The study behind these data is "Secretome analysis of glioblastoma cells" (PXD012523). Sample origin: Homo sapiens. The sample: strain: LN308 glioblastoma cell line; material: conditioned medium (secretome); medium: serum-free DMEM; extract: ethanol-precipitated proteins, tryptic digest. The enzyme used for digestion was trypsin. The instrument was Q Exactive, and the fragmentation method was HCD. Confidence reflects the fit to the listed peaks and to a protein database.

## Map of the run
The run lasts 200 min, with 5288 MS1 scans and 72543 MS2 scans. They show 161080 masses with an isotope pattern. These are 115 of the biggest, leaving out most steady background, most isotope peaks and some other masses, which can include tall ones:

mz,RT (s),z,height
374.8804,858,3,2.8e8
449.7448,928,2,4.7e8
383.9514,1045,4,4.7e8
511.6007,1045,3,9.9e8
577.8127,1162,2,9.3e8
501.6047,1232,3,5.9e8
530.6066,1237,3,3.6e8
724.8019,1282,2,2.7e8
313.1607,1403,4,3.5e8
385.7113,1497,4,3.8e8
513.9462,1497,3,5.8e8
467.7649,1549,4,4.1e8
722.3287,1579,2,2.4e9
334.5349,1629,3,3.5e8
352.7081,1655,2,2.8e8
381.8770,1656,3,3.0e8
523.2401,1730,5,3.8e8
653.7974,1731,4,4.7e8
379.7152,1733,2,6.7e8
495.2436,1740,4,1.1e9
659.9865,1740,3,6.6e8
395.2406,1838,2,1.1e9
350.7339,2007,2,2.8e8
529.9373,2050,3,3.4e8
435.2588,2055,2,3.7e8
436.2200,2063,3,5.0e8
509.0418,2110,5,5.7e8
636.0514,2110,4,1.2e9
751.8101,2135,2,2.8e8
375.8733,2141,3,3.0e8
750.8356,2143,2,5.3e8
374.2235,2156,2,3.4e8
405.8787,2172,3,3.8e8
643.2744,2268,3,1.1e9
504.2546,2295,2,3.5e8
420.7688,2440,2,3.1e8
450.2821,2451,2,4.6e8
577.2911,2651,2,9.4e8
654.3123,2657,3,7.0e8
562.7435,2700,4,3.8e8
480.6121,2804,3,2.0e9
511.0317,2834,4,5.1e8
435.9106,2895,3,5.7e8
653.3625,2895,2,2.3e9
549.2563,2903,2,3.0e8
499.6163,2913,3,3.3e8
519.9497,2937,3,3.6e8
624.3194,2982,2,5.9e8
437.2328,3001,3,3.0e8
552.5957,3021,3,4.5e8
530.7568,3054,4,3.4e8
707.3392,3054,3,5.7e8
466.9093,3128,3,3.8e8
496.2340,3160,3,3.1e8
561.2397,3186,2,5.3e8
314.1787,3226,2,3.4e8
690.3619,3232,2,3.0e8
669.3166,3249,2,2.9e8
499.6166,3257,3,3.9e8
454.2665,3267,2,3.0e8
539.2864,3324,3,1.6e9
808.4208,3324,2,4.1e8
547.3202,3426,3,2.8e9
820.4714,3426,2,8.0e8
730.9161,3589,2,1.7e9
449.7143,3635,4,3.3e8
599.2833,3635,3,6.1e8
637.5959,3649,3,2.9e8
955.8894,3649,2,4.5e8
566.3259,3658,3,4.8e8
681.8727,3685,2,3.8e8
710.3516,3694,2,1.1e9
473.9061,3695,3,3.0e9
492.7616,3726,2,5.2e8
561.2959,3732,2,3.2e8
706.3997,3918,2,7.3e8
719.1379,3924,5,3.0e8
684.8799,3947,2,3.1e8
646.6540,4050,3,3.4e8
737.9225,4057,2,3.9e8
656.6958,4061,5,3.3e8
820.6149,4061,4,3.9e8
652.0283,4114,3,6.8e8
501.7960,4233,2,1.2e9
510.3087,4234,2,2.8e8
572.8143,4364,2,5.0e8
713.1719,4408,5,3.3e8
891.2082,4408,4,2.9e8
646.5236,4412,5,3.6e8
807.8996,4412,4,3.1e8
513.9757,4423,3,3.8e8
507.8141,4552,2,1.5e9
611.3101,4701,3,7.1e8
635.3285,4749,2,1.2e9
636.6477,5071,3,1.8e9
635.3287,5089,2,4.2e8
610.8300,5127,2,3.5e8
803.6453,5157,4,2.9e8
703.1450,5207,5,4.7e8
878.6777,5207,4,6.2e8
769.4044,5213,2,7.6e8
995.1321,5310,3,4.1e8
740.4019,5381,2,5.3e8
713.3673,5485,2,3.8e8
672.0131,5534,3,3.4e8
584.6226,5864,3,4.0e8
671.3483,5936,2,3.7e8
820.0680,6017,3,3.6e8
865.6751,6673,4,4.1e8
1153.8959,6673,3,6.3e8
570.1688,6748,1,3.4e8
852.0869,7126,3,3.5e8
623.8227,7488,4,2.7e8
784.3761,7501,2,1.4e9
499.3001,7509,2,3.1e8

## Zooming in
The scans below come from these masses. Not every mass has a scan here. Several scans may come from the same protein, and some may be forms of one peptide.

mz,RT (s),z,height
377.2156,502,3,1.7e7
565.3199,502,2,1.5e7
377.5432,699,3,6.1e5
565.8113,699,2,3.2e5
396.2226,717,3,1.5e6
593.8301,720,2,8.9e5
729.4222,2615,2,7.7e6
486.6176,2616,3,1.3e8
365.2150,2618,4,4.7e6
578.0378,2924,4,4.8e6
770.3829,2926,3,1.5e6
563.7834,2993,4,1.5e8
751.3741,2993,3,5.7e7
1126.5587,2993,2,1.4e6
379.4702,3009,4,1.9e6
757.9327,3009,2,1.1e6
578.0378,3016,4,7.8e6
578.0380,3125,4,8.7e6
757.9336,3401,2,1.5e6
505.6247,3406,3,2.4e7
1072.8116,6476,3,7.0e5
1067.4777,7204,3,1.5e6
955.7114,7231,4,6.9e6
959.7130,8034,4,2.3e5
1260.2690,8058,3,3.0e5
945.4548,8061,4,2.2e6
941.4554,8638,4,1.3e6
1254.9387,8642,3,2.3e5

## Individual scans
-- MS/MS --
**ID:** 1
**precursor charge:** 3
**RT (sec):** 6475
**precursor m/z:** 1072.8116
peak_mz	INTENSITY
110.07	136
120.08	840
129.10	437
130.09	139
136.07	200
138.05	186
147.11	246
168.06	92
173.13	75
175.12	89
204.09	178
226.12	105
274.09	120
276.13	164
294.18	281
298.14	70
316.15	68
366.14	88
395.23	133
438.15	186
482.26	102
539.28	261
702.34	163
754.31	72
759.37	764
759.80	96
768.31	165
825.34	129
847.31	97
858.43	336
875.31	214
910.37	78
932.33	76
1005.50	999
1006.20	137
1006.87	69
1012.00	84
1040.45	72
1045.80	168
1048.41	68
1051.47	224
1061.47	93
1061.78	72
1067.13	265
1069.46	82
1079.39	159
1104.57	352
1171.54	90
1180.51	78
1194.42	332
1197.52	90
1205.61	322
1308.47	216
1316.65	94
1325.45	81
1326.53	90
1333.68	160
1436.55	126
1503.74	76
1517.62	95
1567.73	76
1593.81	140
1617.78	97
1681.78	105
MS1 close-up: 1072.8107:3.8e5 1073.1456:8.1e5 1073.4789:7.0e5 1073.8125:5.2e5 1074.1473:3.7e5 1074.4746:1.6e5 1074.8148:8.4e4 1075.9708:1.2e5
Proposed sequence: C(pyrocam)FFQGDHGFDNKVNSM(ox)QTVFVGYGSTFK
Est. probability: 0.70
Alternative assignments: something else (0.30)
Marked peaks: y9 at 1005.50, Imm-F at 120.08, y7 at 759.37, y1-H2O at 129.10, y10 at 1104.57, y8 at 858.43, b10 at 1194.42, y11 at 1205.61, y2 at 294.18, precursor-NH3³⁺ at 1067.13, y5 at 539.28, y1 at 147.11, precursor-CH4SO³⁺ at 1051.47, b11 at 1308.47, b7 at 875.31, Imm-Y at 136.07, b3 at 438.15, b13²⁺ at 768.31, internal-FQ at 276.13, y6 at 702.34, y12 at 1333.68, b9 at 1079.39, y1-NH3 at 130.09, Imm-H at 110.07, y3 at 395.23, b14²⁺ at 825.34, b12 at 1436.55, y15 at 1681.78, y4 at 482.26, y15-CH4SO at 1617.78, a7 at 847.31, b13-NH3²⁺ at 759.80, b13-H2O at 1517.62, y12-NH3 at 1316.65, y18²⁺ at 1012.00, b8 at 932.33, y14 at 1567.73, y14-CH4SO at 1503.74, b18-NH3²⁺ at 1048.41

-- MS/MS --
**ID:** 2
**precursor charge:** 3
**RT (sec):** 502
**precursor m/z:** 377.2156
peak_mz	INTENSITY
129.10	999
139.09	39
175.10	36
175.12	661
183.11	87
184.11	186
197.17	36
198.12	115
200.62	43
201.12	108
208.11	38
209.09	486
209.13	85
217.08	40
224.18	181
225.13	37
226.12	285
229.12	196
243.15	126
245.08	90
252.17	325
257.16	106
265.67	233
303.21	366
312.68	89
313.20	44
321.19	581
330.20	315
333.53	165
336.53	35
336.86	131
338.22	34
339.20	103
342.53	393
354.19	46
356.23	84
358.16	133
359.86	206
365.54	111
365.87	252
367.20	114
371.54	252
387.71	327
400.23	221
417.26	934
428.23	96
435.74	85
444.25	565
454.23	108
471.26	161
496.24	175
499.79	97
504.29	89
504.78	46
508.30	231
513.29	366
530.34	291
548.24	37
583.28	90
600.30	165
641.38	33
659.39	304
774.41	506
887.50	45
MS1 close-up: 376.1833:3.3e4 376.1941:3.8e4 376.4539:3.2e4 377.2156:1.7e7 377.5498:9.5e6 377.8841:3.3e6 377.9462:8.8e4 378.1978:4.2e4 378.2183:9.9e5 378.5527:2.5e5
Proposed sequence: NKLDELNKR
Est. probability: 0.99
Alternative assignments: none close
Marked peaks: y3 at 417.26, y1 at 175.12, y5-H2O²⁺ at 321.19, y7²⁺ at 444.25, y6 at 774.41, y2 at 303.21, y6²⁺ at 387.71, y5²⁺ at 330.20, y5 at 659.39, y4 at 530.34, b2-NH3 at 226.12, precursor-NH3³⁺ at 371.54, y4²⁺ at 265.67, y8²⁺ at 508.30, y3-NH3 at 400.23, internal-LD at 229.12, b5 at 600.30, b4 at 471.26, internal-LDE at 358.16, b2 at 243.15, b4-NH3 at 454.23, internal-LD-CO at 201.12, y4-NH3²⁺ at 257.16, b3-NH3 at 339.20, y8-NH3²⁺ at 499.79, b5-NH3 at 583.28, internal-DE at 245.08, y7-NH3²⁺ at 435.74, y3²⁺ at 209.13, b3 at 356.23, y7 at 887.50, y3-NH3²⁺ at 200.62, internal-DE-CO at 217.08, b2-H2O at 225.13, b3-H2O at 338.22, y5-H2O at 641.38

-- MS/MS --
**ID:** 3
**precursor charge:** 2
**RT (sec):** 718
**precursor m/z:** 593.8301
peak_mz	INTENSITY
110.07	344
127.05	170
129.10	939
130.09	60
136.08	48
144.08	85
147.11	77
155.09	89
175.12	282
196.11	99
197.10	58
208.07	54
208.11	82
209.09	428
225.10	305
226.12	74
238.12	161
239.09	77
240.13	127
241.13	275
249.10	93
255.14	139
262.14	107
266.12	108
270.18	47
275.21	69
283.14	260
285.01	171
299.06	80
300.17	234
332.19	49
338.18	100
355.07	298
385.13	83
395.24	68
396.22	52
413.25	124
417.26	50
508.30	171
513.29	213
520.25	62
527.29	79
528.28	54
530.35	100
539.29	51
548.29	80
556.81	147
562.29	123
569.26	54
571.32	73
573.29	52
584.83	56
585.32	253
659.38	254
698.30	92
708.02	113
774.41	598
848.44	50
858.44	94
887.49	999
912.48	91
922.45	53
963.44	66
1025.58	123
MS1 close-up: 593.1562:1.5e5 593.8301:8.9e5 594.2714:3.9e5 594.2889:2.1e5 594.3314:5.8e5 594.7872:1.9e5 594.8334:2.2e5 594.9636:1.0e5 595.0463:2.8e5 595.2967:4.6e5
Relative to scan 2, this peptide measures about 57.02 Da heavier. Recurring here: scan 2's y1, y3, y4, y5, y6, y7 and y8²⁺. Moved by the same mass: scan 2's b2 to 300.17, b3 to 413.25, b4 to 528.28.
Proposed sequence: (cam)-NKLDELNKR
Est. probability: 0.75
Alternative assignments: NK(cam)LDELNKR (0.05); something else (0.20)
Marked peaks (top candidate): y7 at 887.49, y6 at 774.41, y1 at 175.12, b2-NH3 at 283.14, y5 at 659.38, precursor-NH3²⁺ at 585.32, b2 at 300.17, y8²⁺ at 508.30, b3 at 413.25, y4 at 530.35, a1 at 144.08, b3-H2O at 395.24, precursor-H2O²⁺ at 584.83, b4 at 528.28, b3-NH3 at 396.22, y3 at 417.26

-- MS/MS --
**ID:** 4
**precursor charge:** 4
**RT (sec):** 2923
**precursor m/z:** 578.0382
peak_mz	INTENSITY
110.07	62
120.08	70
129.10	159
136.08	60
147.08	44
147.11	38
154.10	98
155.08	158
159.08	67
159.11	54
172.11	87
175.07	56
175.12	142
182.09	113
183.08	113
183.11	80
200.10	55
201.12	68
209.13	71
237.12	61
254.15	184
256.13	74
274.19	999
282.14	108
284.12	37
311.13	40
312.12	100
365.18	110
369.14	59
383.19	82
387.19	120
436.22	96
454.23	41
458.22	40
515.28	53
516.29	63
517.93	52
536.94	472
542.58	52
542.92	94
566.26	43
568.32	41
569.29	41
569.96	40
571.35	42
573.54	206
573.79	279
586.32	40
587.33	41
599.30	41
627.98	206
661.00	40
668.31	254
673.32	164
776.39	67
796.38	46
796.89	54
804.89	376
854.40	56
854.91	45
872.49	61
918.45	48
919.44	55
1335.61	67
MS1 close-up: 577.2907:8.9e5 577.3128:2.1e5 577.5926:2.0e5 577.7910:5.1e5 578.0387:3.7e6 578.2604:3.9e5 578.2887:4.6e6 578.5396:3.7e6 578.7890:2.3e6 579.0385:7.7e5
Proposed sequence: QAEVSSVPDHLTSC(cam)VRPD(cam)VR
Est. probability: 0.20
Alternative assignments: QAEVSSVPDH(cam)LTSC(cam)VRPDVR (0.15); something else (0.65)
Marked peaks (top candidate): y2 at 274.19, y13³⁺ at 536.94, y13²⁺ at 804.89, y9²⁺ at 573.79, y16³⁺ at 627.98, precursor-H2O⁴⁺ at 573.54, y1 at 175.12, internal-AEVS at 387.19, b2-NH3 at 183.08, b2-H2O at 182.09, b3-NH3 at 312.12, a2 at 172.11, Imm-H at 110.07, internal-SS at 175.07, b2 at 200.10, y13-NH3²⁺ isotope at 796.89, y13-NH3²⁺ at 796.38, internal-SS-CO at 147.08, y14³⁺ at 569.96, y17³⁺ at 661.00, b3-H2O at 311.13

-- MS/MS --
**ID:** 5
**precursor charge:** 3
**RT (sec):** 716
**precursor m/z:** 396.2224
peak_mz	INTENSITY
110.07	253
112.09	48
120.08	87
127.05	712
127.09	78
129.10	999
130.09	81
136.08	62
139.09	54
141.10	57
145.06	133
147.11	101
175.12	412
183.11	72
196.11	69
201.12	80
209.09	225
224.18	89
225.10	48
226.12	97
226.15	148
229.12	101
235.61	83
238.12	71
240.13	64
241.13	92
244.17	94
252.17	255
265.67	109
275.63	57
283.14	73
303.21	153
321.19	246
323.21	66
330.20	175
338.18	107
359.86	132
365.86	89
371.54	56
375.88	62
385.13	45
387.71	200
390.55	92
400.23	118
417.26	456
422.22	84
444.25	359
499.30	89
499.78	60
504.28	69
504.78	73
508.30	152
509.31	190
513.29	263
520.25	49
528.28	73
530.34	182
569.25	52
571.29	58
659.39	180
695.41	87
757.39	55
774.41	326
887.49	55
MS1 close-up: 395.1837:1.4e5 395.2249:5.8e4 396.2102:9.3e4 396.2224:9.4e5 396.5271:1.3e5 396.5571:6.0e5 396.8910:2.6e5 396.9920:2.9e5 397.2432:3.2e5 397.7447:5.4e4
Compared with scan 2, this peptide measures about 57.02 Da heavier. Shared peaks include scan 2's y4²⁺, y5, y5²⁺, y6, y6²⁺, y7, y7²⁺ and y8²⁺. Shifted by that mass: scan 2's b4 to 528.28.
Proposed sequence: (cam)-NKLDELNKR
Est. probability: 0.90
Alternative assignments: none close
Marked peaks: y3 at 417.26, y1 at 175.12, y7²⁺ at 444.25, y6 at 774.41, y5-H2O²⁺ at 321.19, y6²⁺ at 387.71, y4 at 530.34, y5 at 659.39, y5²⁺ at 330.20, y2 at 303.21, y8²⁺ at 508.30, y3-NH3 at 400.23, y4²⁺ at 265.67, precursor-NH3³⁺ at 390.55, y8-H2O²⁺ at 499.30, b2-NH3 at 283.14, b4 at 528.28, y8-NH3²⁺ at 499.78, y7 at 887.49, y6-NH3 at 757.39, Imm-R-NH3 at 112.09

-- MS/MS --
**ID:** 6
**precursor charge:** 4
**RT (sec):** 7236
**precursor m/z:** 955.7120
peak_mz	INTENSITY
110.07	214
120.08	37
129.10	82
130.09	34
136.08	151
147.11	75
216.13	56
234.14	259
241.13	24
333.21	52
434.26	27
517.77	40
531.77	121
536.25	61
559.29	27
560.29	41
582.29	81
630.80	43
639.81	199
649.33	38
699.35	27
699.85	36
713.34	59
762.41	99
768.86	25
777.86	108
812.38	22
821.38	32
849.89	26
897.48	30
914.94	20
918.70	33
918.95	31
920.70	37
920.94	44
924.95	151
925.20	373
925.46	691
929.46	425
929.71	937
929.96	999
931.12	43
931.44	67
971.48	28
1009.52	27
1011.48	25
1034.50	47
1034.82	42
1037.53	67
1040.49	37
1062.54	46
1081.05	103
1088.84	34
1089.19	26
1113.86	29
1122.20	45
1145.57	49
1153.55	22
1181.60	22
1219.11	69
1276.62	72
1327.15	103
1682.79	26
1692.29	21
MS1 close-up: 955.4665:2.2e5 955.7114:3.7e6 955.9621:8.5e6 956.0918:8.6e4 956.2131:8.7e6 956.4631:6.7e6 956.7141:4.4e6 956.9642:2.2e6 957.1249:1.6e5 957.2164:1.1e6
Proposed sequence: no confident match

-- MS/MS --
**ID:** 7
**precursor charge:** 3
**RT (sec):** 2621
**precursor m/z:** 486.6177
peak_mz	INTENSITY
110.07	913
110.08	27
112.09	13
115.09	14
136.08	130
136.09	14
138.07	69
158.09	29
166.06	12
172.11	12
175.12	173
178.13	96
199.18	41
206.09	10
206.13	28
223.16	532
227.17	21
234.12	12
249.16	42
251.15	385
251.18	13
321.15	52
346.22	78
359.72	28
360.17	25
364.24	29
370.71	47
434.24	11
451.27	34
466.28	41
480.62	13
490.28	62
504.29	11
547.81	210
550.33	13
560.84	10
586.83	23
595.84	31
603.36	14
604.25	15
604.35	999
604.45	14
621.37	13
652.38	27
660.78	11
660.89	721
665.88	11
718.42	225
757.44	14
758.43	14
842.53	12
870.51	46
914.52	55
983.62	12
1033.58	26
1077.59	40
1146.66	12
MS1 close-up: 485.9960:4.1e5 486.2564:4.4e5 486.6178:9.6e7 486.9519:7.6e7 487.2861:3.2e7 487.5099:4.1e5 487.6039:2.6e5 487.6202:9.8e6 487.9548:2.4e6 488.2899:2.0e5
Proposed sequence: HLLYGRPAVLYR
Est. probability: 0.99
Alternative assignments: none close
Marked peaks: y10²⁺ at 604.35, Imm-H at 110.07, y11²⁺ at 660.89, a2 at 223.16, b2 at 251.15, y6 at 718.42, y9²⁺ at 547.81, y1 at 175.12, Imm-Y at 136.08, b3-H2O at 346.22, internal-LYGR at 490.28, y8-NH3 at 914.52, y2-NH3 at 321.15, b6²⁺ at 370.71, internal-LL-CO at 199.18, y8²⁺ at 466.28, y9-NH3 at 1077.59, y3 at 451.27, y10-NH3²⁺ at 595.84, b3 at 364.24, y1-NH3 at 158.09, y6²⁺ at 359.72, y11-NH3²⁺ at 652.38, internal-LL at 227.17, Imm-R-NH3 at 112.09, y5 at 621.37, y4 at 550.33, precursor-H2O³⁺ at 480.62, y3-NH3 at 434.24, b9²⁺ at 504.29, b10²⁺ at 560.84

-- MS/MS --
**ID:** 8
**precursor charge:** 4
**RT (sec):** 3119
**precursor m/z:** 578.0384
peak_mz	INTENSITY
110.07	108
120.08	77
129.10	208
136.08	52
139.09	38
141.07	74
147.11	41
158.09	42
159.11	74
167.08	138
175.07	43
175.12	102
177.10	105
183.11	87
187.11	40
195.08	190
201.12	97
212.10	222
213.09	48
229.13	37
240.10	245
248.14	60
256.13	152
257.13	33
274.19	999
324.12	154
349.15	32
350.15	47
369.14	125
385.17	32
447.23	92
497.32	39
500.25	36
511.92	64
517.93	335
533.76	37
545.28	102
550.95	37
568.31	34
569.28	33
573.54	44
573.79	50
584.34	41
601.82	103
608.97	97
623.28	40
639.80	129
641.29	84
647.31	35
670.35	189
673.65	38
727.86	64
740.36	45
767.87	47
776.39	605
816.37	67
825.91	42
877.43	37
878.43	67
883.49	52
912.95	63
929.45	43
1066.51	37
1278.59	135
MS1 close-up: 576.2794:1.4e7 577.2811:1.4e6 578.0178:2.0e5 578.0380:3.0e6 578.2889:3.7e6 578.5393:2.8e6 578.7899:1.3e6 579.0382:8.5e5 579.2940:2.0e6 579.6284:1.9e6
Proposed sequence: (cam)-QAEVSSVPDHLTSC(cam)VRPDVR
Est. probability: 0.55
Alternative assignments: something else (0.45)
Marked peaks: y2 at 274.19, y13²⁺ at 776.39, y13³⁺ at 517.93, b2-NH3 at 240.10, y11²⁺ at 670.35, b3-NH3 at 369.14, Imm-H at 110.07, y10²⁺ at 601.82, y1 at 175.12, y9²⁺ at 545.28, y16³⁺ at 608.97, y11³⁺ at 447.23, b6-H2O at 641.29, internal-VS-CO at 159.11, y12²⁺ at 727.86, y16²⁺ at 912.95, precursor-H2O⁴⁺ isotope at 573.79, internal-PD at 213.09, y13-NH3²⁺ at 767.87, internal-PDH at 350.15, b7-H2O at 740.36, precursor-H2O⁴⁺ at 573.54, internal-SS at 175.07, a1 at 158.09, internal-VS at 187.11, a2 at 229.13, y14³⁺ at 550.95, b2 at 257.13

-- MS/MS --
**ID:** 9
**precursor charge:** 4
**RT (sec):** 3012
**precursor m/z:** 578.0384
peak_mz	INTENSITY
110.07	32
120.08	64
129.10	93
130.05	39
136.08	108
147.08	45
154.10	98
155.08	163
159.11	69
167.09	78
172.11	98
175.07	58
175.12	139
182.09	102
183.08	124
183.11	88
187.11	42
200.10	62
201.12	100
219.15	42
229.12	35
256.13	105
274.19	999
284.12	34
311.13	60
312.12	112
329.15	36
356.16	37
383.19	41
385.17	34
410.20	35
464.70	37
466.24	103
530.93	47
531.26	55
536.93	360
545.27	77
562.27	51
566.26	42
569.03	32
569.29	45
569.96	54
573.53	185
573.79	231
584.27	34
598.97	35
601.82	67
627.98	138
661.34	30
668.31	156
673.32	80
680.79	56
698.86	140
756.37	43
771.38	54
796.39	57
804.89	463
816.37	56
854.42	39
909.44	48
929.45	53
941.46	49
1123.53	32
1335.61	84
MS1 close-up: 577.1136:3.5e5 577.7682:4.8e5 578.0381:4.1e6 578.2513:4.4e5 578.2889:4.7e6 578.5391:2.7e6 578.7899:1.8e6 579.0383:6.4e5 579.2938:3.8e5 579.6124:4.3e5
Proposed sequence: QAEVSSVPDH(cam)LTSC(cam)VRPDVR
Est. probability: 0.75
Alternative assignments: something else (0.25)
Marked peaks: y2 at 274.19, y13²⁺ at 804.89, y13³⁺ at 536.93, precursor-NH3⁴⁺ at 573.79, precursor-H2O⁴⁺ at 573.53, y11²⁺ at 698.86, y1 at 175.12, y16³⁺ at 627.98, b2-NH3 at 183.08, b3-NH3 at 312.12, y11³⁺ at 466.24, b2-H2O at 182.09, internal-EV-CO at 201.12, a2 at 172.11, y9²⁺ at 545.27, internal-VS-CO at 159.11, y10²⁺ at 601.82, b2 at 200.10, b3-H2O at 311.13, internal-SS at 175.07, y13-NH3²⁺ at 796.39, y14³⁺ at 569.96, y16²⁺ at 941.46, internal-SS-CO at 147.08, y12²⁺ at 756.37, internal-VS at 187.11, b3 at 329.15, y15³⁺ at 598.97, internal-EV at 229.12, b4-H2O at 410.20, b6-H2O at 584.27, Imm-H at 110.07

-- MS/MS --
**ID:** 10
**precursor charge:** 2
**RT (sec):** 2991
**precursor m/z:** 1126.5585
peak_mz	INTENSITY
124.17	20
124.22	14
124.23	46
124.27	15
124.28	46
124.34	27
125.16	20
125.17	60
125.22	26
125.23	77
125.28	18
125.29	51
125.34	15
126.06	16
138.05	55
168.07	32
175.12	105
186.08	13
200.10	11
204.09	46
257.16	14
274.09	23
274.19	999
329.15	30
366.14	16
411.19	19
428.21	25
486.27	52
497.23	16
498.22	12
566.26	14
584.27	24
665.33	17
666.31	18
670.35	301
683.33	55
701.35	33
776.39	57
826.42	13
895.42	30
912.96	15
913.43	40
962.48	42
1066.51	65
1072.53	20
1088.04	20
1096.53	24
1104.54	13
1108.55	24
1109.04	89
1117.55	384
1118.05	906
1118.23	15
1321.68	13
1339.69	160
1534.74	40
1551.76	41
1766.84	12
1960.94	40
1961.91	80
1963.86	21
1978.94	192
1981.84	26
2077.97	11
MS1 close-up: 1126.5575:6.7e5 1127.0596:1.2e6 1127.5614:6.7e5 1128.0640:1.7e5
Proposed sequence: QAEVSSVPDHLTSC(cam)VRPDVR
Est. probability: 0.90
Alternative assignments: none close
Marked peaks: y2 at 274.19, precursor-NH3²⁺ at 1118.05, precursor-H2O²⁺ at 1117.55, y11²⁺ at 670.35, b18 at 1978.94, y11 at 1339.69, y1 at 175.12, b18-NH3 at 1961.91, y13²⁺ at 776.39, b7-H2O at 683.33, y4 at 486.27, y17²⁺ at 962.48, y13 at 1551.76, b9 at 913.43, y13-NH3 at 1534.74, b7 at 701.35, b3 at 329.15, b9-H2O at 895.42, b4 at 428.21, b6-H2O at 584.27, b4-NH3 at 411.19, b5-H2O at 497.23, y16²⁺ at 912.96, y2-NH3 at 257.16, y11-H2O at 1321.68, b5-NH3 at 498.22, b16 at 1766.84, b2 at 200.10

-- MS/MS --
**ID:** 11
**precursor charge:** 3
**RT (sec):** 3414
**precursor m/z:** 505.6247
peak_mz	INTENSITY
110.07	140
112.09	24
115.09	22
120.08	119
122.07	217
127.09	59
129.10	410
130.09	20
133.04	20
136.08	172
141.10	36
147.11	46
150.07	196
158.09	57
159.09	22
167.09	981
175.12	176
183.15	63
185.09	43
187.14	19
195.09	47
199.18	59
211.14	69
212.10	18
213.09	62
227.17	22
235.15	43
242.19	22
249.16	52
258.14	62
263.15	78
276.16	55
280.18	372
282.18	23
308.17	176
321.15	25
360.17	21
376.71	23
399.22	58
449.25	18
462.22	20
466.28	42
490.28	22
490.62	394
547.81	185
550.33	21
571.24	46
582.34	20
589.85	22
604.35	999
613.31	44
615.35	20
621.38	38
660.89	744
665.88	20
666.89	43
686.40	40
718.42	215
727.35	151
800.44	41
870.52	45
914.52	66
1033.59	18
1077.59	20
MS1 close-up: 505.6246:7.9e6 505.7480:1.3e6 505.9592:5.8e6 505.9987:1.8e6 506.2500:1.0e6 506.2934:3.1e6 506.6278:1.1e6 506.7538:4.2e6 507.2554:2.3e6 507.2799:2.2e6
Against scan 7, this peptide measures about 57.02 Da heavier. Recurring here: scan 7's y1, y4, y5, y6, y8²⁺, y9²⁺, y10²⁺ and y11²⁺. Shifted by that mass, divided by the ion's charge: that scan's b2 to 308.17, b6²⁺ to 399.22.
Proposed sequence: H(cam)LLYGRPAVLYR
Est. probability: 0.55
Alternative assignments: (cam)-HLLYGRPAVLYR (0.30)
Marked peaks (top candidate): y10²⁺ at 604.35, a1 at 167.09, y11²⁺ at 660.89, a2 at 280.18, y6 at 718.42, y9²⁺ at 547.81, y1 at 175.12, b2 at 308.17, Imm-Y at 136.08, Imm-H at 110.07, y8-NH3 at 914.52, internal-LL-CO at 199.18, b6²⁺ at 399.22, y1-NH3 at 158.09, y8²⁺ at 466.28, y5 at 621.38, y2-NH3 at 321.15, Imm-R-NH3 at 112.09, internal-LYGR at 490.28, internal-LL at 227.17, y4 at 550.33, y9-NH3 at 1077.59

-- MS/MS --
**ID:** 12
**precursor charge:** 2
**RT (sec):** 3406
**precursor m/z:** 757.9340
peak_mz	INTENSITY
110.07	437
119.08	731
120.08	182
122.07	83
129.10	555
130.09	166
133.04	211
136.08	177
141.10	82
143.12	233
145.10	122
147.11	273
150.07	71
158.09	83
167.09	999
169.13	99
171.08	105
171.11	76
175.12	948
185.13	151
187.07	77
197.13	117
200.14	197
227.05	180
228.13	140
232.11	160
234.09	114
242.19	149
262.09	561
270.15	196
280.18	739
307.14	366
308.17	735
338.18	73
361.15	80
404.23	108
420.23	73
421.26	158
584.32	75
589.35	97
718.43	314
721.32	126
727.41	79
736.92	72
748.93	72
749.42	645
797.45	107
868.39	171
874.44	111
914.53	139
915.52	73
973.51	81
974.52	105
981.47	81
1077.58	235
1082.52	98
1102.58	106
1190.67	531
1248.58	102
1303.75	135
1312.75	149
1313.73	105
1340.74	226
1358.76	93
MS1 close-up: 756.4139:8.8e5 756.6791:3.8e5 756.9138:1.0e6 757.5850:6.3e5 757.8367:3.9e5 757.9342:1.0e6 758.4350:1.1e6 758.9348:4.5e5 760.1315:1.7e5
Against scan 7, this peptide measures about 57.02 Da heavier. Shared peaks include scan 7's y1 and y6. Shifted by that mass, divided by the ion's charge: scan 7's b2 to 308.17, b3 to 421.26, b10²⁺ to 589.35.
Proposed sequence: H(cam)LLYGRPAVLYR
Est. probability: 0.50
Alternative assignments: (cam)-HLLYGRPAVLYR (0.25); something else (0.25)
Marked peaks (top candidate): a1 at 167.09, y1 at 175.12, a2 at 280.18, b2 at 308.17, precursor-NH3²⁺ at 749.42, y10-NH3 at 1190.67, Imm-H at 110.07, y6 at 718.43, y9-NH3 at 1077.58, internal-AV-CO at 143.12, b11 at 1340.74, Imm-Y at 136.08, b3 at 421.26, a11 at 1312.75, y8-NH3 at 914.53, y11-NH3 at 1303.75, b6 at 797.45, b10²⁺ at 589.35, y1-NH3 at 158.09, internal-AV at 171.11, b4 at 584.32, y2 at 338.18, precursor-H2O²⁺ at 748.93

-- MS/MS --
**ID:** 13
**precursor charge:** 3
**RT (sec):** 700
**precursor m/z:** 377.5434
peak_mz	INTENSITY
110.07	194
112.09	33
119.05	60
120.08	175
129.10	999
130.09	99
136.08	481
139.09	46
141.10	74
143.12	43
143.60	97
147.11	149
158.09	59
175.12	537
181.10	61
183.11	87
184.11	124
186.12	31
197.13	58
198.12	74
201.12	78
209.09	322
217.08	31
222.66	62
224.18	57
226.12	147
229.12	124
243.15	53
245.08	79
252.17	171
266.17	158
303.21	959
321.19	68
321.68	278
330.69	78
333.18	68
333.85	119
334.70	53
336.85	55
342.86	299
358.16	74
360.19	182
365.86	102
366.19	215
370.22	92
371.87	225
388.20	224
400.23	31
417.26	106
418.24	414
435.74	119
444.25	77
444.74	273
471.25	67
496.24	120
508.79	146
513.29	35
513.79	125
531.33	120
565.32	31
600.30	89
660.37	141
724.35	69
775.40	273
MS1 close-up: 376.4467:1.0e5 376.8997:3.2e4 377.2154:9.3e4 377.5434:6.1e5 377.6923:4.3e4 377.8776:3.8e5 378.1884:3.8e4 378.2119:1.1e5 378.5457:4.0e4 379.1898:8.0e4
Against scan 2, the neutral mass is about 0.98 Da heavier. Recurring here: scan 2's b2, b4, b5, y1 and y2. Shifted by that mass, divided by the ion's charge: scan 2's y3 to 418.24, y4 to 531.33, y4²⁺ to 266.17, y5 to 660.37, y5²⁺ to 330.69.
Proposed sequence: NKLDELN(deam)KR
Est. probability: 0.98
Alternative assignments: none close
Marked peaks: y2 at 303.21, y1 at 175.12, y3 at 418.24, y5-H2O²⁺ at 321.68, y7²⁺ at 444.74, y6 at 775.40, precursor-NH3³⁺ at 371.87, y6²⁺ at 388.20, y4²⁺ at 266.17, b2-NH3 at 226.12, y8²⁺ at 508.79, y5 at 660.37, internal-LD at 229.12, y4 at 531.33, y7-H2O²⁺ at 435.74, y2-NH3²⁺ at 143.60, b5 at 600.30, internal-DE at 245.08, internal-LD-CO at 201.12, y5²⁺ at 330.69, internal-LDE at 358.16, b4 at 471.25, y1-NH3 at 158.09, b2 at 243.15, Imm-R-NH3 at 112.09, y3-H2O at 400.23, internal-DE-CO at 217.08

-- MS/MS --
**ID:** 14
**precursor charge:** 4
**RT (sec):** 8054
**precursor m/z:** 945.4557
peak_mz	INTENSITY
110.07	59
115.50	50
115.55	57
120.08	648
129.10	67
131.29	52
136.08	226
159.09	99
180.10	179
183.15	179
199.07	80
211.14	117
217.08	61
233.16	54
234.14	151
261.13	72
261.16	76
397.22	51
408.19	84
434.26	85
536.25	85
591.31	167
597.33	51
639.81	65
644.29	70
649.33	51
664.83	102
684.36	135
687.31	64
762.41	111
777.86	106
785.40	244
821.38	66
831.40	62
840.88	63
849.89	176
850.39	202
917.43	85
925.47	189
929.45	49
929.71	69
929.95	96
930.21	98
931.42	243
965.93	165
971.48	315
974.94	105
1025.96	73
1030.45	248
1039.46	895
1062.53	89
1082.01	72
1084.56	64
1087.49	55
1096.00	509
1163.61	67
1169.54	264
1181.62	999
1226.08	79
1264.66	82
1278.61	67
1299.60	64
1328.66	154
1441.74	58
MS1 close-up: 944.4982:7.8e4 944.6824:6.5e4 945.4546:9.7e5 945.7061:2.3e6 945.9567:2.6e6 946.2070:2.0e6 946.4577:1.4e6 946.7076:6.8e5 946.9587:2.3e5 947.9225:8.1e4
Proposed sequence: TRYDILYHTDFESGYSEIFLM(ox)PLWTSYTVSK
Est. probability: 0.99
Alternative assignments: none close
Marked peaks: y10 at 1181.62, b17²⁺ at 1039.46, Imm-F at 120.08, b18²⁺ at 1096.00, y8 at 971.48, b19²⁺ at 1169.54, b17-H2O²⁺ at 1030.45, y7 at 785.40, b15²⁺ at 931.42, Imm-Y at 136.08, b14²⁺ isotope at 850.39, b7 at 925.47, internal-PL-CO at 183.15, b14²⁺ at 849.89, y10²⁺ at 591.31, b16-H2O²⁺ at 965.93, y11 at 1328.66, y2 at 234.14, y6 at 684.36, internal-PL at 211.14, b6 at 762.41, b12²⁺ at 777.86, b16²⁺ at 974.94, y11²⁺ at 664.83, Imm-W at 159.09, precursor-CH4SO⁴⁺ 3rd isotope at 930.21, precursor-CH4SO⁴⁺ 2nd isotope at 929.95, b8 at 1062.53, b4 at 536.25, y4 at 434.26, internal-FLM(ox) at 408.19, y11-CH4SO at 1264.66, internal-TD-H2O at 199.07, b20²⁺ at 1226.08, internal-IF at 261.16, internal-LM(ox) at 261.13, precursor-CH4SO⁴⁺ isotope at 929.71, y1-H2O at 129.10, b10 at 1278.61, b13²⁺ at 821.38, b10²⁺ at 639.81, y9 at 1084.56, b21²⁺ at 1299.60, b14-H2O²⁺ at 840.88, internal-TD at 217.08, Imm-H at 110.07, y12 at 1441.74, b18-NH3²⁺ at 1087.49, internal-IF-CO at 233.16, y5 at 597.33, internal-PLW at 397.22, b5 at 649.33, precursor-CH4SO⁴⁺ at 929.45

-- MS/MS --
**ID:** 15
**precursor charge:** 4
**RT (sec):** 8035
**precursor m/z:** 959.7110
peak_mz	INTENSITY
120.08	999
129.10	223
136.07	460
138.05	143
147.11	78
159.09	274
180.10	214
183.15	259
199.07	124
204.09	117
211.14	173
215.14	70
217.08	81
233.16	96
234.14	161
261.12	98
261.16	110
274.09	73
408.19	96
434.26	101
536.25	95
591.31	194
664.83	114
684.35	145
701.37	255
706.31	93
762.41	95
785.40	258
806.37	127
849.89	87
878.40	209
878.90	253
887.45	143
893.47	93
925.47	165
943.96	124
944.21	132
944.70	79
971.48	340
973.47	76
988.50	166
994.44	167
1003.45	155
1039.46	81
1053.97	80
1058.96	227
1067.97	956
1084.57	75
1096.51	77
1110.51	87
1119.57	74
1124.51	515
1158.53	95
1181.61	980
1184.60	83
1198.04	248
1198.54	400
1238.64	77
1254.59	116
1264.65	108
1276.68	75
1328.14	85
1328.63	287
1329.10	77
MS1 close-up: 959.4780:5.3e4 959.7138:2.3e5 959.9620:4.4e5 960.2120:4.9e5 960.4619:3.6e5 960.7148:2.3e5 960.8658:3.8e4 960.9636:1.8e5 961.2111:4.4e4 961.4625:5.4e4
Against scan 14, the neutral mass is about 57.02 Da heavier. Shared peaks include scan 14's y6, y7, y8, y9, y10, y10²⁺, y11 and y11²⁺. Moved by the same mass, divided by the ion's charge: scan 14's b12²⁺ to 806.37, b13²⁺ to 849.89, b14²⁺ to 878.40, b16²⁺ to 1003.45, b17²⁺ to 1067.97.
Proposed sequence: TRYDILYH(cam)TDFESGYSEIFLM(ox)PLWTSYTVSK
Est. probability: 0.70
Alternative assignments: something else (0.30)
Marked peaks: Imm-F at 120.08, y10 at 1181.61, b17²⁺ at 1067.97, b18²⁺ at 1124.51, Imm-Y at 136.07, b19²⁺ isotope at 1198.54, y8 at 971.48, y11 at 1328.63, Imm-W at 159.09, internal-PL-CO at 183.15, y7 at 785.40, b14²⁺ isotope at 878.90, b19²⁺ at 1198.04, b17-H2O²⁺ at 1058.96, y1-H2O at 129.10, b14²⁺ at 878.40, y10²⁺ at 591.31, internal-PL at 211.14, b16-H2O²⁺ at 994.44, b7 at 925.47, y2 at 234.14, b16²⁺ at 1003.45, y6 at 684.35, b12²⁺ at 806.37, internal-TD-H2O at 199.07, b20²⁺ at 1254.59, y11²⁺ at 664.83, internal-IF at 261.16, y11-CH4SO at 1264.65, y4 at 434.26, internal-LM(ox) at 261.12, internal-IF-CO at 233.16, internal-FLM(ox) at 408.19, b4 at 536.25, b6 at 762.41, b13²⁺ at 849.89, internal-TD at 217.08, y1 at 147.11, y9 at 1084.57

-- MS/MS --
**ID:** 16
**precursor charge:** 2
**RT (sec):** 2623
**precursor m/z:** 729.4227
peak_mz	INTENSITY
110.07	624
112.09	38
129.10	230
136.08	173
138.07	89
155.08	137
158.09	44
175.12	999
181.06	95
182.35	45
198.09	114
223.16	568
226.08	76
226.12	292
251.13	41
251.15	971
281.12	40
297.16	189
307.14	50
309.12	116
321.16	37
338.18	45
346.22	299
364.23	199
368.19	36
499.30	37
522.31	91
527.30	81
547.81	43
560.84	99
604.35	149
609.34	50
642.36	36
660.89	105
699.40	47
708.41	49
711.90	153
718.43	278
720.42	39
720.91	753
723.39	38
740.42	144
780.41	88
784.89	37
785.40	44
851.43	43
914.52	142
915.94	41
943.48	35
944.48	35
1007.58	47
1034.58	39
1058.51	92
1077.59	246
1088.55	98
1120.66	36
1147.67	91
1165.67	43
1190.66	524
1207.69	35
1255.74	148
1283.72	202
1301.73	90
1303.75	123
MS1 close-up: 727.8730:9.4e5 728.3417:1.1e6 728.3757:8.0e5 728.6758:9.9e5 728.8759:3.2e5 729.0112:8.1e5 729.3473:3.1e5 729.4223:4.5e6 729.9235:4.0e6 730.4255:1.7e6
Same neutral mass as scan 7, in a different charge state and at about the same time. Recurring here: that scan's b2, b3, b10²⁺, y1, y6, y9²⁺, y10²⁺ and y11²⁺.
Proposed sequence: HLLYGRPAVLYR
Est. probability: 0.99
Alternative assignments: none close
Marked peaks: y1 at 175.12, b2 at 251.15, precursor-NH3²⁺ at 720.91, Imm-H at 110.07, a2 at 223.16, y10-NH3 at 1190.66, b3-H2O at 346.22, y6 at 718.43, y9-NH3 at 1077.59, b11 at 1283.72, b3 at 364.23, Imm-Y at 136.08, y10²⁺ at 604.35, b6 at 740.42, y8-NH3 at 914.52, y11-NH3 at 1303.75, y11²⁺ at 660.89, b10²⁺ at 560.84, b4 at 527.30, b9 at 1007.58, y2 at 338.18, y1-NH3 at 158.09, y9²⁺ at 547.81, precursor-H2O²⁺ at 720.42, b6-NH3 at 723.39, Imm-R-NH3 at 112.09, y2-NH3 at 321.16, a4 at 499.30, b10 at 1120.66, b11²⁺ at 642.36, y10 at 1207.69

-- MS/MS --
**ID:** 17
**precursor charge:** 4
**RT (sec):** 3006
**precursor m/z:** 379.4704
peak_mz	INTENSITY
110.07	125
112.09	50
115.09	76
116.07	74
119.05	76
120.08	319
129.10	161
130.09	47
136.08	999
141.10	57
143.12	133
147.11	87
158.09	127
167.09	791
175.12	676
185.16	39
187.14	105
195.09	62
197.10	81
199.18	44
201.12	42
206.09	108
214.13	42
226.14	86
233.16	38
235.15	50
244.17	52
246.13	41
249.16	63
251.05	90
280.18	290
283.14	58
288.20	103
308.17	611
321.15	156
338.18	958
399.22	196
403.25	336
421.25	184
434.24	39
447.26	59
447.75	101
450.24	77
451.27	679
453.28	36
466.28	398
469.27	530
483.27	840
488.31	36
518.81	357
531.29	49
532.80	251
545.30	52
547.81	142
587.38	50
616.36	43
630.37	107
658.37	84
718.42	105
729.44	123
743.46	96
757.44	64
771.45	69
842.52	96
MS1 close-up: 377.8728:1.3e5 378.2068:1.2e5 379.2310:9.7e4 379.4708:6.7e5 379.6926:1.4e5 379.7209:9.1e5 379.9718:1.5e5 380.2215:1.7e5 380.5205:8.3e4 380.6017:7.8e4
Against scan 7, the neutral mass is about 57.02 Da heavier. The peaks in common include that scan's y1, y3, y6, y8²⁺ and y9²⁺. Moved by the same mass, divided by the ion's charge: scan 7's b2 to 308.17, b3 to 421.25, b6²⁺ to 399.22, b9²⁺ to 532.80.
Proposed sequence: (cam)-HLLYGRPAVLYR
Est. probability: 0.50
Alternative assignments: H(cam)LLYGRPAVLYR (0.35)
Marked peaks (top candidate): Imm-Y at 136.08, y2 at 338.18, b8²⁺ at 483.27, a1 at 167.09, y3 at 451.27, y1 at 175.12, b2 at 308.17, y8²⁺ at 466.28, b3-H2O at 403.25, a2 at 280.18, b9²⁺ at 532.80, b6²⁺ at 399.22, b3 at 421.25, y2-NH3 at 321.15, y9²⁺ at 547.81, y1-NH3 at 158.09, Imm-H at 110.07, y6 at 718.42, b7²⁺ at 447.75, y3²⁺ at 226.14, b1 at 195.09, internal-LLYG at 447.26, Imm-R-NH3 at 112.09, internal-GR at 214.13, y3-NH3 at 434.24

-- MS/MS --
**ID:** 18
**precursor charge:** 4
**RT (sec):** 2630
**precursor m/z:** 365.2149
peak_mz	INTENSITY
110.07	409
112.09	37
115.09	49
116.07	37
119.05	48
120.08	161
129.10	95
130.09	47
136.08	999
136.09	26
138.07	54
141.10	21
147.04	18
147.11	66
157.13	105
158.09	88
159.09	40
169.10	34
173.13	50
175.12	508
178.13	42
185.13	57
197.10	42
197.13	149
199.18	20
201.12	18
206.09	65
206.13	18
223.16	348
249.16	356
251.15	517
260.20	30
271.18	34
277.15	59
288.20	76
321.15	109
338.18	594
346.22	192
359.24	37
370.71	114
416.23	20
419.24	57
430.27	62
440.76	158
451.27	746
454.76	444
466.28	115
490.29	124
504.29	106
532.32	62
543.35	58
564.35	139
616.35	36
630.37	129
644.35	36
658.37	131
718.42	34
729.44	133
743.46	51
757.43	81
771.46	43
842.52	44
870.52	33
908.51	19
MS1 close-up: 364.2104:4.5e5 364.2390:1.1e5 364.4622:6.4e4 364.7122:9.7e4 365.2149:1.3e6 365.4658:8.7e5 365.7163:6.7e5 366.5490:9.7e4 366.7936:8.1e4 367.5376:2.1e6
The same neutral mass as scan 16, in a different charge state and at about the same time. Shared peaks include that scan's b2, y1, y2 and y6.
Proposed sequence: HLLYGRPAVLYR
Est. probability: 0.99
Alternative assignments: none close
Marked peaks: Imm-Y at 136.08, y3 at 451.27, y2 at 338.18, b2 at 251.15, y1 at 175.12, b8²⁺ at 454.76, Imm-H at 110.07, internal-LY-CO at 249.16, a2 at 223.16, b3-H2O at 346.22, y8²⁺ at 466.28, b6²⁺ at 370.71, y2-NH3 at 321.15, b9²⁺ at 504.29, y1-NH3 at 158.09, y4-H2O at 532.32, internal-LY at 277.15, b7²⁺ at 419.24, Imm-R-NH3 at 112.09, internal-PA at 169.10, y6 at 718.42, internal-PA-CO at 141.10, b8 at 908.51

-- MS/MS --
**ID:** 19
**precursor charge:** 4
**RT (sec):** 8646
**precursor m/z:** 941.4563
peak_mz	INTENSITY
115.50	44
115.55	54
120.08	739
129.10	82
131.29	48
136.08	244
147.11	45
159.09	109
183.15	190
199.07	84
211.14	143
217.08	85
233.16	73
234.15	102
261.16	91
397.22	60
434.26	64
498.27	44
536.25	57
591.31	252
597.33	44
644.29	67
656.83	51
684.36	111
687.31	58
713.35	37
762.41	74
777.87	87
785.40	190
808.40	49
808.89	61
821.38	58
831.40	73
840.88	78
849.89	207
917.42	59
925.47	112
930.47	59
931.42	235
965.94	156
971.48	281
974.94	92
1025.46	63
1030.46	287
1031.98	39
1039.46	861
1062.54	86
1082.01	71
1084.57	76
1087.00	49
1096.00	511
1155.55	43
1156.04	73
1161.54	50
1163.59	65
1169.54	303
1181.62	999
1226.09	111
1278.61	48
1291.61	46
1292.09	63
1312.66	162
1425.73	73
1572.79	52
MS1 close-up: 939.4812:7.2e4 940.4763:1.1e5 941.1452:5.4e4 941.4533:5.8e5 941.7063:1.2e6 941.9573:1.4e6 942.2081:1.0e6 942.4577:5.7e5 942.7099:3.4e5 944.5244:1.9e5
Relative to scan 14, the neutral mass is about 16.00 Da lighter. The peaks in common include that scan's y4, y5, y6, y7, y8, y9, y10 and y10²⁺. Moved by the same mass, divided by the ion's charge: that scan's b21²⁺ to 1291.61, y11 to 1312.66, y11²⁺ to 656.83, y12 to 1425.73.
Proposed sequence: TRYDILYHTDFESGYSEIFLMPLWTSYTVSK
Est. probability: 0.99
Alternative assignments: none close
Marked peaks: y10 at 1181.62, b17²⁺ at 1039.46, Imm-F at 120.08, b18²⁺ at 1096.00, b19²⁺ at 1169.54, b17-H2O²⁺ at 1030.46, y8 at 971.48, y10²⁺ at 591.31, Imm-Y at 136.08, b15²⁺ at 931.42, b14²⁺ at 849.89, y7 at 785.40, internal-PL-CO at 183.15, y11 at 1312.66, b16-H2O²⁺ at 965.94, internal-PL at 211.14, b7 at 925.47, b20²⁺ at 1226.09, y6 at 684.36, Imm-W at 159.09, y2 at 234.15, b16²⁺ at 974.94, internal-IF at 261.16, b12²⁺ at 777.87, b8 at 1062.54, internal-TD at 217.08, internal-TD-H2O at 199.07, y1-H2O at 129.10, b14-H2O²⁺ at 840.88, y9 at 1084.57, b6 at 762.41, y12 at 1425.73, internal-IF-CO at 233.16, b9 at 1163.59, y4 at 434.26, y22-NH3²⁺ at 1292.09, internal-PLW at 397.22, b13²⁺ at 821.38, b4 at 536.25, y13 at 1572.79, y11²⁺ at 656.83, b18-H2O²⁺ at 1087.00, b10 at 1278.61, b21²⁺ at 1291.61, y1 at 147.11, internal-PLWT at 498.27, y5 at 597.33, b11²⁺ at 713.35

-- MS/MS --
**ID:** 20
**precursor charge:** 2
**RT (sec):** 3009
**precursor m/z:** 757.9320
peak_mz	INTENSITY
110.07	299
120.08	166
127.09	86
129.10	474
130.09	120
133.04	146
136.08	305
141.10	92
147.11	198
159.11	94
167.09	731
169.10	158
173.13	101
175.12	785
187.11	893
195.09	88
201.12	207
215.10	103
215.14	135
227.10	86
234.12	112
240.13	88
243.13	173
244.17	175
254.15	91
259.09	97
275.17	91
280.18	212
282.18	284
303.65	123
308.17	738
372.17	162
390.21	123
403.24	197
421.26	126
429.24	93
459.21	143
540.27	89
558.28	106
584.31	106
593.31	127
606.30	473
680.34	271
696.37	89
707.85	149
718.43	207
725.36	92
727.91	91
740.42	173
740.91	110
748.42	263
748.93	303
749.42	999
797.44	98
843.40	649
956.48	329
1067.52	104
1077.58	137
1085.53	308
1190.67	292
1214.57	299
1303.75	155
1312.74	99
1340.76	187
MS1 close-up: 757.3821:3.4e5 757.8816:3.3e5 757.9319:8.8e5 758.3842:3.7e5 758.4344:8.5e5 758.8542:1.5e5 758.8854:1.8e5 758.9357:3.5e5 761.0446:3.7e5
Compared with scan 7, the neutral mass is about 57.02 Da heavier. Recurring here: that scan's y1 and y6. Shifted by that mass: scan 7's b2 to 308.17, b3 to 421.26.
Proposed sequence: H(cam)LLYGRPAVLYR
Est. probability: 0.60
Alternative assignments: (cam)-HLLYGRPAVLYR (0.30)
Marked peaks (top candidate): precursor-NH3²⁺ at 749.42, y1 at 175.12, b2 at 308.17, a1 at 167.09, Imm-Y at 136.08, precursor-H2O²⁺ at 748.93, Imm-H at 110.07, y10-NH3 at 1190.67, a2 at 280.18, y6 at 718.43, b3-H2O at 403.24, b11 at 1340.76, internal-PA at 169.10, y11-NH3 at 1303.75, y9-NH3 at 1077.58, b3 at 421.26, b4 at 584.31, b6 at 797.44, internal-PA-CO at 141.10

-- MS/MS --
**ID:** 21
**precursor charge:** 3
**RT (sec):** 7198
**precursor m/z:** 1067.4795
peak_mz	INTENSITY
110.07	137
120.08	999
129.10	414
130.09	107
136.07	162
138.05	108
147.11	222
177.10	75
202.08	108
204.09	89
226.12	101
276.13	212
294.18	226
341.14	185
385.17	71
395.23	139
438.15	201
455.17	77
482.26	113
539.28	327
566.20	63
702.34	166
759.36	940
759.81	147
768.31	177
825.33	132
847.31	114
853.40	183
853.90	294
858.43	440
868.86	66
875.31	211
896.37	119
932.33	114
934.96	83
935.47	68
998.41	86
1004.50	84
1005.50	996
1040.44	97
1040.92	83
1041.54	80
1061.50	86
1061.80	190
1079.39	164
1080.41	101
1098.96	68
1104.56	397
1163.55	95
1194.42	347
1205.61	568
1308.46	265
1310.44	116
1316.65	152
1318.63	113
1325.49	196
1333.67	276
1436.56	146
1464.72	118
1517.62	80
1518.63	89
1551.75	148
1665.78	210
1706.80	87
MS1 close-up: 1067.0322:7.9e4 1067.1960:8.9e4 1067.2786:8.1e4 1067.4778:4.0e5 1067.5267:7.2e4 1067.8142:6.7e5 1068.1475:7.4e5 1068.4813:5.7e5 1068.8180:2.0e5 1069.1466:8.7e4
Proposed sequence: C(pyrocam)FFQGDHGFDNKVNSMQTVFVGYGSTFK
Est. probability: 0.70
Alternative assignments: something else (0.30)
Marked peaks: Imm-F at 120.08, y9 at 1005.50, y7 at 759.36, y11 at 1205.61, y8 at 858.43, y1-H2O at 129.10, y10 at 1104.56, b10 at 1194.42, y5 at 539.28, y12 at 1333.67, b11 at 1308.46, y2 at 294.18, y1 at 147.11, internal-FQ at 276.13, b7 at 875.31, y15 at 1665.78, b3 at 438.15, precursor-NH3³⁺ at 1061.80, b13²⁺ at 768.31, y6 at 702.34, b9 at 1079.39, Imm-Y at 136.07, y12-NH3 at 1316.65, y14 at 1551.75, b13-NH3²⁺ at 759.81, b12 at 1436.56, y3 at 395.23, Imm-H at 110.07, b14²⁺ at 825.33, y13 at 1464.72, a7 at 847.31, b8 at 932.33, y4 at 482.26, internal-NS at 202.08, y1-NH3 at 130.09, y21²⁺ at 1163.55, b13-H2O isotope at 1518.63, y19²⁺ at 1061.50, b17²⁺ at 998.41, b13-H2O at 1517.62, b15²⁺ at 868.86, b4 at 566.20

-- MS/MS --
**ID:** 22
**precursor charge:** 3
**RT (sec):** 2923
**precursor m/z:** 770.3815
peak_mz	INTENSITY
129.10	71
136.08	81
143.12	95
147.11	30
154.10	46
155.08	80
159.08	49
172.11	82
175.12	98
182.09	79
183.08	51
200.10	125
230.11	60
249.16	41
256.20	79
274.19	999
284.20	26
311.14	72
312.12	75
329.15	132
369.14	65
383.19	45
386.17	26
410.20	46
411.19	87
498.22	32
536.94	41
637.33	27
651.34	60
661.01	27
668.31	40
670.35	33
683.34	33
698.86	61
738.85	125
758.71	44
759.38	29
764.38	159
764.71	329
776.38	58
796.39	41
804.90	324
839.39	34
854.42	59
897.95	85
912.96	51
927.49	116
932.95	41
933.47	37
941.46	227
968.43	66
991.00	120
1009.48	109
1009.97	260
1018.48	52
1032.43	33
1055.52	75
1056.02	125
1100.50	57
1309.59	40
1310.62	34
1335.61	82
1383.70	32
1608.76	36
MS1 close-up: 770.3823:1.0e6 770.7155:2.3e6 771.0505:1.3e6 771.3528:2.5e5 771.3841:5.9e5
Proposed sequence: QAEVSSVPDH(cam)LTSC(cam)VRPDVR
Est. probability: 0.30
Alternative assignments: something else (0.70)
Marked peaks: y2 at 274.19, precursor-NH3³⁺ at 764.71, y13²⁺ at 804.90, b18-NH3²⁺ at 1009.97, y16²⁺ at 941.46, precursor-H2O³⁺ at 764.38, b3 at 329.15, y18²⁺ isotope at 1056.02, b2 at 200.10, y17²⁺ at 991.00, b18-H2O²⁺ at 1009.48, y1 at 175.12, b4-NH3 at 411.19, y15²⁺ at 897.95, a2 at 172.11, b2-H2O at 182.09, b3-NH3 at 312.12, y18²⁺ at 1055.52, b3-H2O at 311.14, y11²⁺ at 698.86, b18²⁺ at 1018.48, b2-NH3 at 183.08, b4-H2O at 410.20, y16-NH3²⁺ at 932.95, y13-NH3²⁺ at 796.39, b7-H2O at 683.34, b5-NH3 at 498.22

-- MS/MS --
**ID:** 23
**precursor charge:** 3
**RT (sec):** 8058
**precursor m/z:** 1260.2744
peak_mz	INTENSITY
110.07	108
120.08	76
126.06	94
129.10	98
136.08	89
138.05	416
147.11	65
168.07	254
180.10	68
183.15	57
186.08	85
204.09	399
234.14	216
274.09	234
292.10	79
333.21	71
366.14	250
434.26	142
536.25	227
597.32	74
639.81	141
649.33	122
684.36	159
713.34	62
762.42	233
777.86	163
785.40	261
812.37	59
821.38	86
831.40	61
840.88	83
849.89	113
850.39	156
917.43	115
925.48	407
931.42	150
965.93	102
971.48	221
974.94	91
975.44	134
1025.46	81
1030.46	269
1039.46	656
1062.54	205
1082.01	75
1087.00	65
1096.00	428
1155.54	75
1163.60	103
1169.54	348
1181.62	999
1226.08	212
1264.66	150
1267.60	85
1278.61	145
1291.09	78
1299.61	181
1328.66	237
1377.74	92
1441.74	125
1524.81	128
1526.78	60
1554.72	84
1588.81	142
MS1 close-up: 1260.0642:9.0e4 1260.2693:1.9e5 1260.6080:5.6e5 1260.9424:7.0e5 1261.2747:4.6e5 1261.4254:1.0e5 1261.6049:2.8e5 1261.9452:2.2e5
The same neutral mass as scan 14, at another charge and at about the same time. The peaks in common include scan 14's y4, y5, y6, y7, y8, y10, y11 and y12.
Proposed sequence: TRYDILYHTDFESGYSEIFLM(ox)PLWTSYTVSK
Est. probability: 0.99
Alternative assignments: none close
Marked peaks: y10 at 1181.62, b17²⁺ at 1039.46, b18²⁺ at 1096.00, b7 at 925.48, b19²⁺ at 1169.54, b17-H2O²⁺ at 1030.46, y7 at 785.40, y11 at 1328.66, b6 at 762.42, b4 at 536.25, y8 at 971.48, y2 at 234.14, b20²⁺ at 1226.08, b8 at 1062.54, b12²⁺ at 777.86, y6 at 684.36, b14²⁺ isotope at 850.39, b15²⁺ at 931.42, y11-CH4SO at 1264.66, b10 at 1278.61, y13 at 1588.81, y4 at 434.26, b10²⁺ at 639.81, b16²⁺ isotope at 975.44, y13-CH4SO at 1524.81, y12 at 1441.74, b5 at 649.33, b14²⁺ at 849.89, Imm-H at 110.07, b16-H2O²⁺ at 965.93, y1-H2O at 129.10, y12-CH4SO at 1377.74, b16²⁺ at 974.94, Imm-Y at 136.08, b13²⁺ at 821.38, b12 at 1554.72, b14-H2O²⁺ at 840.88, b21-NH3²⁺ at 1291.09, Imm-F at 120.08, y5 at 597.32, y3 at 333.21, b18-H2O²⁺ at 1087.00, y1 at 147.11, b11²⁺ at 713.34, b13-H2O²⁺ at 812.37

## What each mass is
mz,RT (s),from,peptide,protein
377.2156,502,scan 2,NKLDELNKR,ENPP2
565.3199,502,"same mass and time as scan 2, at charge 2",NKLDELNKR,ENPP2
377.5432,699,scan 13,NKLDELN(deam)KR,ENPP2
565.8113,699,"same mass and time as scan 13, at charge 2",NKLDELN(deam)KR,ENPP2
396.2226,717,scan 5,(cam)-NKLDELNKR,ENPP2
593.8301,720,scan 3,(cam)-NKLDELNKR (uncertain),"ENPP2, if the peptide is right"
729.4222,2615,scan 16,HLLYGRPAVLYR,ENPP2
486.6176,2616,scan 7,HLLYGRPAVLYR,ENPP2
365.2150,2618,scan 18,HLLYGRPAVLYR,ENPP2
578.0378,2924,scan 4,QAEVSSVPDHLTSC(cam)VRPD(cam)VR (only a guess),"ENPP2, if the peptide is right"
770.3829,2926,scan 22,QAEVSSVPDH(cam)LTSC(cam)VRPDVR (only a guess),"ENPP2, if the peptide is right"
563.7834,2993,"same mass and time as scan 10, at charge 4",QAEVSSVPDHLTSC(cam)VRPDVR,ENPP2
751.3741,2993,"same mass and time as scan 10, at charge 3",QAEVSSVPDHLTSC(cam)VRPDVR,ENPP2
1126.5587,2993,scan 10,QAEVSSVPDHLTSC(cam)VRPDVR,ENPP2
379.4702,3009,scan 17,(cam)-HLLYGRPAVLYR (site uncertain),ENPP2
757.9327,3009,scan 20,H(cam)LLYGRPAVLYR (site uncertain),ENPP2
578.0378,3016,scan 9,QAEVSSVPDH(cam)LTSC(cam)VRPDVR (uncertain),"ENPP2, if the peptide is right"
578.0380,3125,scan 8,(cam)-QAEVSSVPDHLTSC(cam)VRPDVR (uncertain),"ENPP2, if the peptide is right"
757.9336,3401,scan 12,H(cam)LLYGRPAVLYR (uncertain),"ENPP2, if the peptide is right"
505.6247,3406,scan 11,H(cam)LLYGRPAVLYR (site uncertain),ENPP2
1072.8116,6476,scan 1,C(pyrocam)FFQGDHGFDNKVNSM(ox)QTVFVGYGSTFK (uncertain),"ENPP2, if the peptide is right"
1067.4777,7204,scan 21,C(pyrocam)FFQGDHGFDNKVNSMQTVFVGYGSTFK (uncertain),"ENPP2, if the peptide is right"
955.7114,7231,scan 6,no label,-
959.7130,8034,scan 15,TRYDILYH(cam)TDFESGYSEIFLM(ox)PLWTSYTVSK (uncertain),"ENPP2, if the peptide is right"
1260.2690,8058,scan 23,TRYDILYHTDFESGYSEIFLM(ox)PLWTSYTVSK,ENPP2
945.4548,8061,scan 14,TRYDILYHTDFESGYSEIFLM(ox)PLWTSYTVSK,ENPP2
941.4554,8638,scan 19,TRYDILYHTDFESGYSEIFLMPLWTSYTVSK,ENPP2
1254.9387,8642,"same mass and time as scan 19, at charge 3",TRYDILYHTDFESGYSEIFLMPLWTSYTVSK,ENPP2

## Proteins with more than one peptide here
- Scans 2, 5, 7, 10, 11, 13, 14, 16, 17, 18, 19, 20 and 23: 4 peptides of Autotaxin (ENPP2, Q13822). These scans cover residues 577-585 and 596-658 of its 863 residues. Scans 1, 3, 4, 8, 9, 12, 15, 21 and 22 may belong here too.